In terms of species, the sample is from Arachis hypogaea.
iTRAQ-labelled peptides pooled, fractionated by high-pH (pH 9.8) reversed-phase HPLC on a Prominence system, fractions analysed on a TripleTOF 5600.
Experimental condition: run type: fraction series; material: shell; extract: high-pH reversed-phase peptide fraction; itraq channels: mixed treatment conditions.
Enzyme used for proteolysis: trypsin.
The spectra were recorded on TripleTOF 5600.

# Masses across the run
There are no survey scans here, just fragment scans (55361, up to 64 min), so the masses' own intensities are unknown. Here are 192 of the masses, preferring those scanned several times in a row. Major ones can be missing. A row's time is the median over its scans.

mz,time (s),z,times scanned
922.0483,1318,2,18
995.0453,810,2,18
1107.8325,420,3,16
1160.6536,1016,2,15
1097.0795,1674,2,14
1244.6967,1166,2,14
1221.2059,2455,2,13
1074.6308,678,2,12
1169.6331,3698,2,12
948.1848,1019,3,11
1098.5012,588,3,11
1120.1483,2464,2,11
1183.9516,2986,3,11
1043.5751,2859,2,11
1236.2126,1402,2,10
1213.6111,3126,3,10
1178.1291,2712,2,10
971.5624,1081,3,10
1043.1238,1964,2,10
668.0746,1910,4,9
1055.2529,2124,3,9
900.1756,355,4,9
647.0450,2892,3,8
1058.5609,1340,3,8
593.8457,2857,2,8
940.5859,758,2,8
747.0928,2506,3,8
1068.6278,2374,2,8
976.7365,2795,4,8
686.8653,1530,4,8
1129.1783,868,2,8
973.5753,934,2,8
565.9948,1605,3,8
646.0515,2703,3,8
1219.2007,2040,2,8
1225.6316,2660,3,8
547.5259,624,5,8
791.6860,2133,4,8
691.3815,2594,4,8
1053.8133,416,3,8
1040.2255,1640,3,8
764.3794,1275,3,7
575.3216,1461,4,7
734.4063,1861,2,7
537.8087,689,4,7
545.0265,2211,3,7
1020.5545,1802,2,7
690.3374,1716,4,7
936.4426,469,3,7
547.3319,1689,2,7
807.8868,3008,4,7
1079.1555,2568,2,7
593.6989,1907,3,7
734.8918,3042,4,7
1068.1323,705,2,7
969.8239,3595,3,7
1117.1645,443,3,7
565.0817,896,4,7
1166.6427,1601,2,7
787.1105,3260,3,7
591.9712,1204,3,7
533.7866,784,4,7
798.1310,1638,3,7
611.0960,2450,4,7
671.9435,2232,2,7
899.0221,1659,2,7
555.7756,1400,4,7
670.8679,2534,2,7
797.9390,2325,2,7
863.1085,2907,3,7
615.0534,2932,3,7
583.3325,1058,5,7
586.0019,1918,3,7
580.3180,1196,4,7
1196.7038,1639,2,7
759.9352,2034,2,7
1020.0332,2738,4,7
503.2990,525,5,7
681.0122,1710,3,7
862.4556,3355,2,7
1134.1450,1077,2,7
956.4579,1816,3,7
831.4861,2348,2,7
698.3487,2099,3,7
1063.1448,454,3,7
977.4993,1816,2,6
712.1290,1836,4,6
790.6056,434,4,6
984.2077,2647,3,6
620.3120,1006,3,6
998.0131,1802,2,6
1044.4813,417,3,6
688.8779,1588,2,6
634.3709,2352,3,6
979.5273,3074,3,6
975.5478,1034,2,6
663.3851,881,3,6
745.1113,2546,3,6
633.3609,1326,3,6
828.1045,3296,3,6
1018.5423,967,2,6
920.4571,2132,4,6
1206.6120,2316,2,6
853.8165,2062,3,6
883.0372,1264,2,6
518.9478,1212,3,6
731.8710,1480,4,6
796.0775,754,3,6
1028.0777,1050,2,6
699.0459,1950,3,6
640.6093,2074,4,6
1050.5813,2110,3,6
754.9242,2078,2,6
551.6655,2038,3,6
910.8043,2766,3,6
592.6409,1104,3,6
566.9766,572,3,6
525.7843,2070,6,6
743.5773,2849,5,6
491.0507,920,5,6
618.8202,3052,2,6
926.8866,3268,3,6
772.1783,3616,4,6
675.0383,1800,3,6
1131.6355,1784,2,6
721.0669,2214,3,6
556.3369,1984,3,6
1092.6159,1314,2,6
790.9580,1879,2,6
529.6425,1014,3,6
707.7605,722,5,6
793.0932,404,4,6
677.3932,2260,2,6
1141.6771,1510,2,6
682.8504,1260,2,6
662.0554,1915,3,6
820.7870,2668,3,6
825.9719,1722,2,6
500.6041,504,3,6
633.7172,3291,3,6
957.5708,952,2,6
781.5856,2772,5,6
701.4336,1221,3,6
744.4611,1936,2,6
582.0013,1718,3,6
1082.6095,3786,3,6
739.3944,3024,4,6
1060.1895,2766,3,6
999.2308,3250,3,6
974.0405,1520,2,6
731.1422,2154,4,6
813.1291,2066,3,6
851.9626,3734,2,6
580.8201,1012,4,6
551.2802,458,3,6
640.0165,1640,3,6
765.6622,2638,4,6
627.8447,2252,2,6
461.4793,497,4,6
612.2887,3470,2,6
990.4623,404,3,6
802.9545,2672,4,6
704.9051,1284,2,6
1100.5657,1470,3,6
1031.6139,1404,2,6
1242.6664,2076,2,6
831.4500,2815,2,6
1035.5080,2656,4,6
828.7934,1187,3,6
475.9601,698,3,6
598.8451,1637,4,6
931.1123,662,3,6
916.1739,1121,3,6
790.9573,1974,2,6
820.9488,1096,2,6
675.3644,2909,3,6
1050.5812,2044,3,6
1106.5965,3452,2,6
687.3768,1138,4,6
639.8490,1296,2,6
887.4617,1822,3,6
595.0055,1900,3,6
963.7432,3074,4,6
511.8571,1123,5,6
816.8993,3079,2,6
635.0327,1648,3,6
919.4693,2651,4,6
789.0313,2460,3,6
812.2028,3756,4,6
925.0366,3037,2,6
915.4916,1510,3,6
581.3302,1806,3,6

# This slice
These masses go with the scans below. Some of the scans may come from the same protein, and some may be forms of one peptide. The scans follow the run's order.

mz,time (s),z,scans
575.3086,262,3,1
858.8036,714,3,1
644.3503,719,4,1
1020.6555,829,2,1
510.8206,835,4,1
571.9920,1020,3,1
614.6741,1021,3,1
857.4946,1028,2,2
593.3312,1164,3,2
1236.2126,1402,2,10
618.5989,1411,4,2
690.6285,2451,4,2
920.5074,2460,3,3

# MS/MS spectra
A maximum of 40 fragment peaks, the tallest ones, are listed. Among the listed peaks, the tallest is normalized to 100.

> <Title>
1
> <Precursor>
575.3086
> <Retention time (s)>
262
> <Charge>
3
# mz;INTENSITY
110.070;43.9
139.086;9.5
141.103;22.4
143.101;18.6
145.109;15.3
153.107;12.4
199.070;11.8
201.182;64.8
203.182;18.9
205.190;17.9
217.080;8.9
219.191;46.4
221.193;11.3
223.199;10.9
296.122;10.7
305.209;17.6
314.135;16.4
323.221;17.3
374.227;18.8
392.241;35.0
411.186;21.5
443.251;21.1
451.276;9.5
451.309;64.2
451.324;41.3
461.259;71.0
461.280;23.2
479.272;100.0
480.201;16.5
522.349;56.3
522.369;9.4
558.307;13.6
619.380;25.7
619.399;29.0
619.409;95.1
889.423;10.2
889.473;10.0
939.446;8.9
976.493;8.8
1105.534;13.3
What it could be:
1. (+304.21)-SSPPTDSEPAK(+304.21) (very high, 99%)
Ion assignments: 217.080 is int. TD, 296.122 is int. PTD-H2O, 314.135 is int. PTD, 392.241 is b1, 411.186 is int. PPTD, 451.276 is a2, 451.324 is y1, 461.259 is b2-H2O, 479.272 is b2, 522.349 is y2, 619.409 is y3, 889.473 is b6, 976.493 is b7, 1105.534 is b8

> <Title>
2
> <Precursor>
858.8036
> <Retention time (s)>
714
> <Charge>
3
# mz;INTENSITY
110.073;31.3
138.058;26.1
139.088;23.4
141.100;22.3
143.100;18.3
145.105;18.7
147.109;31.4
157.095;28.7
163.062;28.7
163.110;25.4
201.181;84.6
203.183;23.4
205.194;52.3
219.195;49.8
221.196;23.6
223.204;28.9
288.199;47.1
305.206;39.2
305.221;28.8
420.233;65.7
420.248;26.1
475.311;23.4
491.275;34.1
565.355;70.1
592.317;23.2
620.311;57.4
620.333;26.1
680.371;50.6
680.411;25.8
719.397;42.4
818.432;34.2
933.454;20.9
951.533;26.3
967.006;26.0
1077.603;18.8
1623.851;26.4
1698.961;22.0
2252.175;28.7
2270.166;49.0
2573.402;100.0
What it could be:
1. (+304.21)-DAEVVDK(+304.21)EETGLN(+0.98)NK(+304.21) (high, 85%)
Ion assignments: 420.233 is b1, 491.275 is b2, 565.355 is y2, 592.317 is a3, 620.311 is b3, 680.371 is y3, 951.533 is y6, 1623.851 is b9

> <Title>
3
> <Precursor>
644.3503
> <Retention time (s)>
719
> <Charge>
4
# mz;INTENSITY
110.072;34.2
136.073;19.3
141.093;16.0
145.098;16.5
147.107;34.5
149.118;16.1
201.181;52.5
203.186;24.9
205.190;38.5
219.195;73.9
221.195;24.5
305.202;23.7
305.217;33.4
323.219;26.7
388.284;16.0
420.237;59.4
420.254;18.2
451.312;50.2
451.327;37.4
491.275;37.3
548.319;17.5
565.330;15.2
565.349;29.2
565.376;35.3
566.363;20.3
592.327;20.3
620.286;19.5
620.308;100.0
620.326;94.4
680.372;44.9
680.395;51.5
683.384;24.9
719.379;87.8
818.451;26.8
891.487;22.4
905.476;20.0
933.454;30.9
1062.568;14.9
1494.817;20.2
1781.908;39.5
The same neutral mass as scan 2, at another charge and at about the same time. The peaks in common include scan 2's b1, b2, b3 and y2.
What it could be:
1. (+304.21)-DAEVVDK(+304.21)EETGLN(+0.98)NK(+304.21) (high, 85%)
2. (+304.21)-DAEVVDK(+304.21)EETGLNN(+0.98)K(+304.21) (very low, 15%)
These differ only in where the modification sits.
Ion assignments for the leading candidate: 420.237 is b1, 451.312 is y1, 491.275 is b2, 565.349 is y2, 592.327 is a3, 620.326 is b3, 680.395 is y3, 683.384 is b7²⁺, 719.379 is b4, 818.451 is b5, 891.487 is b11²⁺, 1062.568 is b14²⁺, 1494.817 is b8, 1781.908 is b11

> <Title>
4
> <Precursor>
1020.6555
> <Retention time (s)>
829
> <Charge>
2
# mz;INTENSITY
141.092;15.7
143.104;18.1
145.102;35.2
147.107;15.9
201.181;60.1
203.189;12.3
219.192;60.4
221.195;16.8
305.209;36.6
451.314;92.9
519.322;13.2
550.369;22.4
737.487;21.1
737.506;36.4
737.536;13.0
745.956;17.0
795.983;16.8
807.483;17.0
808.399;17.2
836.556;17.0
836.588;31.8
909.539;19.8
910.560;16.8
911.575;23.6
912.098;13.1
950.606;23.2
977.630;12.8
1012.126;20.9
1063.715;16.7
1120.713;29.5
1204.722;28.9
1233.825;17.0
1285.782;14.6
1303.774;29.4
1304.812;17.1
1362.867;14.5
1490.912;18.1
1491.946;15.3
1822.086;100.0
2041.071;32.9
What it could be:
1. (+304.21)-K(+304.21)VNLGIQEVK(+304.21) (very high, 99%)
Ion assignments: 305.209 is intact tag, 451.314 is y1, 737.506 is b1, 745.956 is b8²⁺, 807.483 is y4, 836.588 is b2, 950.606 is b3, 1012.126 is precursor-NH3²⁺, 1063.715 is b4, 1120.713 is b5, 1204.722 is y8, 1233.825 is b6, 1285.782 is y9-H2O, 1303.774 is y9, 1490.912 is b8

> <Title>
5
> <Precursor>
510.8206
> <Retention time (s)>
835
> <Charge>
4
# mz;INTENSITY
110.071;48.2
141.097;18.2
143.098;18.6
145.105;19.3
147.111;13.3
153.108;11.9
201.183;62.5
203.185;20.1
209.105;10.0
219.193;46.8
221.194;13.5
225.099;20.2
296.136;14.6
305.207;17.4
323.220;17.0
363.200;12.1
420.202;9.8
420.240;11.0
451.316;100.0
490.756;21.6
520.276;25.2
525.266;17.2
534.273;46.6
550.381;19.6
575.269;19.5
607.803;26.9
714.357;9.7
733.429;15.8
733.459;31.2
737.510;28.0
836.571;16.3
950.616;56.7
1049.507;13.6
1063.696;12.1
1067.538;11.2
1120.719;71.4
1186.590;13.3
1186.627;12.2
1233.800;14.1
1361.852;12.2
Same neutral mass as scan 4, at another charge and at about the same time. Recurring here: that scan's b1, b2, b3, b4, b5, b6 and y1.
What it could be:
1. (+304.21)-K(+304.21)VNLGIQEVK(+304.21) (very high, 99%)
Ion assignments: 305.207 is intact tag, 451.316 is y1, 550.381 is y2, 737.510 is b1, 836.571 is b2, 950.616 is b3, 1063.696 is b4, 1120.719 is b5, 1233.800 is b6, 1361.852 is b7

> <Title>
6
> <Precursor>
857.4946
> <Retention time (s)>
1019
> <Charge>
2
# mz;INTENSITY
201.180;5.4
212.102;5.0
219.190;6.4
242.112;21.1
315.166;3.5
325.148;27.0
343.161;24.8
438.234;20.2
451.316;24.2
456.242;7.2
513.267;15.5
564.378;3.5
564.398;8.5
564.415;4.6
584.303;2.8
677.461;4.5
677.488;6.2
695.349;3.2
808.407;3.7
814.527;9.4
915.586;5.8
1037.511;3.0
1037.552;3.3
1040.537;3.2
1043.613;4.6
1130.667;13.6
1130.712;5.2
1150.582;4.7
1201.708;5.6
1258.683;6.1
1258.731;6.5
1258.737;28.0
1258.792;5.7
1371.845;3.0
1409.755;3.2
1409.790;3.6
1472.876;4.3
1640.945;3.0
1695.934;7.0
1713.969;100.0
What it could be:
1. (+42.01)-AQTIGASGATHLIK(+304.21) (very high, 99%)
Ion assignments: 242.112 is b2, 315.166 is a3, 325.148 is b3-H2O, 343.161 is b3, 438.234 is b4-H2O, 451.316 is y1, 456.242 is b4, 513.267 is b5, 564.398 is y2, 584.303 is b6, 677.488 is y3, 915.586 is y5, 1037.511 is b11, 1130.667 is y8, 1150.582 is b12, 1201.708 is y9, 1258.737 is y10, 1371.845 is y11, 1472.876 is y12, 1713.969 is precursor

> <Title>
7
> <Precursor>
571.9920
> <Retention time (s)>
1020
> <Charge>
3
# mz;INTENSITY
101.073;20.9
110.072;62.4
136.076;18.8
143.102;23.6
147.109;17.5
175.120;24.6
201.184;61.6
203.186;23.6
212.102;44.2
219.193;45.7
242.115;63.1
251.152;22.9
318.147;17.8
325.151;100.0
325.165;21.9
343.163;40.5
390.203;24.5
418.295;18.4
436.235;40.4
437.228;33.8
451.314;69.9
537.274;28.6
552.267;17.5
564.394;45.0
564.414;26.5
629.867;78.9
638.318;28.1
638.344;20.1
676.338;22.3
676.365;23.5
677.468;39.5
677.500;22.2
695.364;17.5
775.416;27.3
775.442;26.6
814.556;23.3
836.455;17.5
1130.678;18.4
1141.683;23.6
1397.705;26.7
Same neutral mass as scan 6, at another charge and at about the same time. Recurring here: that scan's b2, b3, y1, y2 and y8.
What it could be:
1. (+42.01)-AQTIGASGATHLIK(+304.21) (very high, 99%)
Ion assignments: 110.072 is immonium H, 242.115 is b2, 325.151 is b3-H2O, 343.163 is b3, 451.314 is y1, 564.394 is y2, 629.867 is y10²⁺, 814.556 is y4, 1130.678 is y8

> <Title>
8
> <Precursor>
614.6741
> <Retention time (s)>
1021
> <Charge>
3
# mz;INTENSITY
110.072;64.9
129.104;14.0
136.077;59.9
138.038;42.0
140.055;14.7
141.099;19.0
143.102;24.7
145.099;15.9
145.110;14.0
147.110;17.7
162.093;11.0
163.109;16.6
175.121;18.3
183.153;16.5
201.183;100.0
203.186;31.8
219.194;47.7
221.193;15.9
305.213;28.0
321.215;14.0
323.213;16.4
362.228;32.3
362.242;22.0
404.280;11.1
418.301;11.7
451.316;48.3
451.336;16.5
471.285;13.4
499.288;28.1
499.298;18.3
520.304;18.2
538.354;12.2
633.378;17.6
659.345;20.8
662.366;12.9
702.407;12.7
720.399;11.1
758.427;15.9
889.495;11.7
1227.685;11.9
What it could be:
1. (+304.21)-SGALSPGPIVAGEVQR (high, 90%)
Ion assignments: 175.121 is y1, 305.213 is intact tag, 520.304 is b3, 633.378 is b4, 659.345 is y6, 702.407 is b5-H2O, 758.427 is y7

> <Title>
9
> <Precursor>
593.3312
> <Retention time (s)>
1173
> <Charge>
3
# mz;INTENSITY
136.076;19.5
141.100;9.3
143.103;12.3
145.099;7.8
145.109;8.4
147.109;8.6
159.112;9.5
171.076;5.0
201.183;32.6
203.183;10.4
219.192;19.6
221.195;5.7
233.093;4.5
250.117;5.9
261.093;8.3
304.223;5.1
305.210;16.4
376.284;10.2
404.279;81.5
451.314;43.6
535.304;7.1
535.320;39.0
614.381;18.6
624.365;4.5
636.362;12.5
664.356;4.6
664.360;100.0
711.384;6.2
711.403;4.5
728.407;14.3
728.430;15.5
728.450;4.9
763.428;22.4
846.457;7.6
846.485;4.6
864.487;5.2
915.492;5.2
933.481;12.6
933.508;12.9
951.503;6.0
What it could be:
1. (+304.21)-VMEVTSVNYK(+304.21) (very high, 99%)
Ion assignments: 136.076 is immonium Y, 305.210 is intact tag, 376.284 is a1, 404.279 is b1, 451.314 is y1, 535.320 is b2, 614.381 is y2, 636.362 is a3, 664.360 is b3, 711.403 is y3-NH3, 728.430 is y3, 763.428 is b4, 846.457 is b5-H2O, 864.487 is b5, 933.508 is b6-H2O, 951.503 is b6

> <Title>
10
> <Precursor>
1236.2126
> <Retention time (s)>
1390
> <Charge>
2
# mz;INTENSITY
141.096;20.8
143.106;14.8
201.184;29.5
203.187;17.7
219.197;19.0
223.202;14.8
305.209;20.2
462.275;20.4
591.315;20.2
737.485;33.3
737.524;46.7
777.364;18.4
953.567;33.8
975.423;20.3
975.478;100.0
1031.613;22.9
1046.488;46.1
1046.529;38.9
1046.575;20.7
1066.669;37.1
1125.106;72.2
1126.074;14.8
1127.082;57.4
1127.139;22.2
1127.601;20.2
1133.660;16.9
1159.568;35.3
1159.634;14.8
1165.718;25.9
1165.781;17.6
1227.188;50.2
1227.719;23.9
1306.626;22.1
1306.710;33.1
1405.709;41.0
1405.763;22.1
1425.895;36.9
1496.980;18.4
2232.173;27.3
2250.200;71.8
What it could be:
1. (+304.21)-K(+304.21)SEIVFIAPTGEEISSR (very high, 99%)
Ion assignments: 462.275 is y4, 591.315 is y5, 737.524 is b1, 777.364 is y7, 975.478 is y9, 1046.529 is y10, 1066.669 is b4, 1165.718 is b5, 1227.188 is precursor-H2O²⁺, 1405.709 is y13, 1425.895 is b7

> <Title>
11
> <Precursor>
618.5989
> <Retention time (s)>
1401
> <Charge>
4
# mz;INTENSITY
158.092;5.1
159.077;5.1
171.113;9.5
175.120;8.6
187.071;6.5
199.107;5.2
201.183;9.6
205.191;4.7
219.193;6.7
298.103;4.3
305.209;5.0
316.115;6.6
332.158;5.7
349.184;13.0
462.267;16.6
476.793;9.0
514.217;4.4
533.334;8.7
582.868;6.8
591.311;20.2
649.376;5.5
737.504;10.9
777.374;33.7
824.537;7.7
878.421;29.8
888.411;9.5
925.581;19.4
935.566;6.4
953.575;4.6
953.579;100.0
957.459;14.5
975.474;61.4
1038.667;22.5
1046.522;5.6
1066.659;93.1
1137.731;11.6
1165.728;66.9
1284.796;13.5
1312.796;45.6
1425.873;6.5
The same neutral mass as scan 10, in a different charge state and at about the same time. Shared peaks include that scan's b4, b5, b7, y4, y5, y7, y9 and y10.
What it could be:
1. (+304.21)-K(+304.21)SEIVFIAPTGEEISSR (very high, 99%)
Ion assignments: 158.092 is y1-NH3, 159.077 is int. TG, 171.113 is int. PT-CO, 175.120 is y1, 187.071 is int. GE, 199.107 is int. PT, 298.103 is int. GEE-H2O, 316.115 is int. GEE, 332.158 is y3-NH3, 349.184 is y3, 462.267 is y4, 514.217 is int. PTGEE, 591.311 is y5, 737.504 is b1, 777.374 is y7, 824.537 is b2, 878.421 is y8, 925.581 is a3, 935.566 is b3-H2O, 953.579 is b3, 957.459 is y9-H2O, 975.474 is y9, 1046.522 is y10, 1066.659 is b4, 1165.728 is b5, 1312.796 is b6, 1425.873 is b7

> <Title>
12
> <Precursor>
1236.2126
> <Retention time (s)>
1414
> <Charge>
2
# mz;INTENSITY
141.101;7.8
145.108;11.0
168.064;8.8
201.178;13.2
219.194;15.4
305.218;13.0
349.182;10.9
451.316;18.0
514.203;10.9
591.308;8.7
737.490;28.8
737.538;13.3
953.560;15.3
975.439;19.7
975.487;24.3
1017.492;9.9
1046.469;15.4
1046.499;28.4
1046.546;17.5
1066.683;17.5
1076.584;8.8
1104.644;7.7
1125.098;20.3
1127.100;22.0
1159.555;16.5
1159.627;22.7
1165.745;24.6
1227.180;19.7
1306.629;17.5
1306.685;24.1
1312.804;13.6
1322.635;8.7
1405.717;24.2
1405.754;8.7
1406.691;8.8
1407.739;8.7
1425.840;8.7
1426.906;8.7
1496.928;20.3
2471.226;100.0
Same precursor as scan 10 and at about the same time. Recurring here: that scan's b4, y5, y9 and y13.
What it could be:
1. (+304.21)-K(+304.21)SEIVFIAPTGEEISSR (high, 90%)
Ion assignments: 349.182 is y3, 591.308 is y5, 975.487 is y9, 1046.499 is y10, 1066.683 is b4, 1165.745 is b5, 1227.180 is precursor-H2O²⁺, 1306.685 is y12, 1312.804 is b6, 1405.717 is y13, 1496.928 is b8

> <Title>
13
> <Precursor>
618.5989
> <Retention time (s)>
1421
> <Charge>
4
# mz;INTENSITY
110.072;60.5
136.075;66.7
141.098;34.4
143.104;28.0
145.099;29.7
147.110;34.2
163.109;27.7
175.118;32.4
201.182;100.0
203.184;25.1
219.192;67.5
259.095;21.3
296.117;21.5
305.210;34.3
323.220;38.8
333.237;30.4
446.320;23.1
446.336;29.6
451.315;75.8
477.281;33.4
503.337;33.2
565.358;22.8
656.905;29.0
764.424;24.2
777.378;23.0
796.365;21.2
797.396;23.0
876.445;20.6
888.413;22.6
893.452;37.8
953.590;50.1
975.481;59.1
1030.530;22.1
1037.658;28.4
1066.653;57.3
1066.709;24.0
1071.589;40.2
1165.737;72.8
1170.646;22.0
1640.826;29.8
The same precursor as scan 11 and at about the same time. Shared peaks include that scan's b3, b4, b5, y1, y7 and y9.
What it could be:
1. (+304.21)-K(+304.21)SEIVFIAPTGEEISSR (high, 90%)
Ion assignments: 175.118 is y1, 305.210 is intact tag, 656.905 is b6²⁺, 777.378 is y7, 953.590 is b3, 975.481 is y9, 1066.653 is b4, 1165.737 is b5

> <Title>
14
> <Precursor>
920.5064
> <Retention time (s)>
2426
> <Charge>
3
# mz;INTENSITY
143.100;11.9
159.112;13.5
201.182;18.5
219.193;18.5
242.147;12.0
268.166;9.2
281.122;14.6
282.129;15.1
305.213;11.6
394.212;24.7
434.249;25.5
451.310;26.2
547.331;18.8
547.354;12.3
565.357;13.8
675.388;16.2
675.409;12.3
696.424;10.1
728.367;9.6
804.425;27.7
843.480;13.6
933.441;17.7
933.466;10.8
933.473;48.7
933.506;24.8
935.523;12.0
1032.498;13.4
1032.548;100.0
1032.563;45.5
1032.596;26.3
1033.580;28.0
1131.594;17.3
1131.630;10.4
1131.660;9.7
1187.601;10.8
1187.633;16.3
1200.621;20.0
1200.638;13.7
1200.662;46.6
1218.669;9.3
What it could be:
1. (+304.21)-ELQEEVVSVELPAPPSWNK(+304.21) (very high, 99%)
Ion assignments: 242.147 is int. LQ, 434.249 is b1, 451.310 is y1, 547.331 is b2, 565.357 is y2, 675.388 is b3, 804.425 is b4, 933.473 is b5, 935.523 is y5, 1032.548 is b6, 1032.563 is y6, 1131.630 is b7, 1200.638 is b8-H2O, 1200.662 is y8, 1218.669 is b8

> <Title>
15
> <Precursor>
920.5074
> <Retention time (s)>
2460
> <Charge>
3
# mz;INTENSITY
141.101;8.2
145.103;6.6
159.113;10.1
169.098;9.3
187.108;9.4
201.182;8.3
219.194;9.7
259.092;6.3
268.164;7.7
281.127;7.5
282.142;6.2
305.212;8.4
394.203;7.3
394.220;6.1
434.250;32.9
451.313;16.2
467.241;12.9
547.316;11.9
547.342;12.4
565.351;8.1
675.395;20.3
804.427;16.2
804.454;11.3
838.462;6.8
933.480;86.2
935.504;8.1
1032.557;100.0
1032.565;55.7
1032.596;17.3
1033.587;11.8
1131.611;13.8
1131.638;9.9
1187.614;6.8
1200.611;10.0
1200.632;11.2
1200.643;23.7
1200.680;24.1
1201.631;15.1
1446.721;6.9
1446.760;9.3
Same precursor as scan 14. Shared peaks include that scan's b3, b5, b6, b7, y1, y2, y6 and y8.
What it could be:
1. (+304.21)-ELQEEVVSVELPAPPSWNK(+304.21) (very high, 99%)
Ion assignments: 141.101 is int. PA-CO, 159.113 is int. VS-CO, 169.098 is int. PA, 187.108 is int. VS, 259.092 is int. EE, 282.142 is int. PPS, 305.212 is intact tag, 434.250 is b1, 451.313 is y1, 547.342 is b2, 565.351 is y2, 675.395 is b3, 804.454 is b4, 838.462 is y4, 933.480 is b5, 1032.557 is b6, 1032.565 is y6, 1131.611 is b7, 1200.643 is b8-H2O, 1200.680 is y8, 1201.631 is b8-NH3, 1446.760 is b10

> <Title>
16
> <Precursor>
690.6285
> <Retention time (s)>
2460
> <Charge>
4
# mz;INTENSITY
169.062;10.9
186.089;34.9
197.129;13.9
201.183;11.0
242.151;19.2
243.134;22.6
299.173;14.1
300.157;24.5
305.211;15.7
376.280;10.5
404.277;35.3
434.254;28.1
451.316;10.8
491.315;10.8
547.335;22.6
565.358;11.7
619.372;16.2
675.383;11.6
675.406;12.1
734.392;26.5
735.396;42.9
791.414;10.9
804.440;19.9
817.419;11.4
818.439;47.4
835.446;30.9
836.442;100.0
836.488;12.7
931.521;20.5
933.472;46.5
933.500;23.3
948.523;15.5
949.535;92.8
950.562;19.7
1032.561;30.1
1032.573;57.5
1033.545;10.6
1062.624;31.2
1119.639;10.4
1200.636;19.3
The same neutral mass as scan 14, in a different charge state. The peaks in common include scan 14's b1, b2, b4, b5, b6, y1, y2 and y6.
What it could be:
1. (+304.21)-ELQEEVVSVELPAPPSWNK(+304.21) (very high, 99%)
Ion assignments: 305.211 is intact tag, 434.254 is b1, 451.316 is y1, 547.335 is b2, 565.358 is y2, 675.406 is b3, 804.440 is b4, 933.472 is b5, 1032.561 is b6, 1032.573 is y6, 1200.636 is b8-H2O
Probable co-eluting peptide: (+304.21)-VSGADTILGQI [z=2] - 619.372 is b4, 734.392 is b5, 835.446 is b6, 948.523 is b7

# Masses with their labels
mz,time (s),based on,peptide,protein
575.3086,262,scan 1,(+304.21)-SSPPTDSEPAK(+304.21),MBD domain-containing protein (A0A445CIM7)
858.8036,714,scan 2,(+304.21)-DAEVVDK(+304.21)EETGLN(+0.98)NK(+304.21),MBD domain-containing protein (A0A445CIM7)
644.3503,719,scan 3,(+304.21)-DAEVVDK(+304.21)EETGLN(+0.98)NK(+304.21) (site uncertain),MBD domain-containing protein (A0A445CIM7)
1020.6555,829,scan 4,(+304.21)-K(+304.21)VNLGIQEVK(+304.21),Protein SIEVE ELEMENT OCCLUSION B (A0A444XQB3)
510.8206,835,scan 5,(+304.21)-K(+304.21)VNLGIQEVK(+304.21),Protein SIEVE ELEMENT OCCLUSION B (A0A444XQB3)
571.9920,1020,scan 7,(+42.01)-AQTIGASGATHLIK(+304.21),Protein SIEVE ELEMENT OCCLUSION B (A0A444XQB3)
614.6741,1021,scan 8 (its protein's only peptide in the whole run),(+304.21)-SGALSPGPIVAGEVQR,histidine--tRNA ligase (A0A445CRH2) (rests on one peptide)
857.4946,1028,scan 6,(+42.01)-AQTIGASGATHLIK(+304.21),Protein SIEVE ELEMENT OCCLUSION B (A0A444XQB3)
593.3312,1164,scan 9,(+304.21)-VMEVTSVNYK(+304.21),Protein SIEVE ELEMENT OCCLUSION B (A0A444XQB3)
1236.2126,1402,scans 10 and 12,(+304.21)-K(+304.21)SEIVFIAPTGEEISSR,MBD domain-containing protein (A0A445CIM7)
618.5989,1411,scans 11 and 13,(+304.21)-K(+304.21)SEIVFIAPTGEEISSR,MBD domain-containing protein (A0A445CIM7)
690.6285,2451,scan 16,(+304.21)-ELQEEVVSVELPAPPSWNK(+304.21),MBD domain-containing protein (A0A445CIM7)
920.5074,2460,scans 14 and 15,(+304.21)-ELQEEVVSVELPAPPSWNK(+304.21),MBD domain-containing protein (A0A445CIM7)

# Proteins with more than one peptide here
- Scans 1, 2, 3, 10, 11, 12, 13, 14, 15 and 16: 4 peptides of MBD domain-containing protein (Ahy_A07g037392, A0A445CIM7). These scans cover residues 68-86, 98-114, 153-163 and 220-234 of its 352 residues.
- Scans 4, 5, 6, 7 and 9: 3 peptides of Protein SIEVE ELEMENT OCCLUSION B (Ahy_B09g097957, A0A444XQB3). These scans cover residues 2-15, 453-462 and 639-648 of its 656 residues.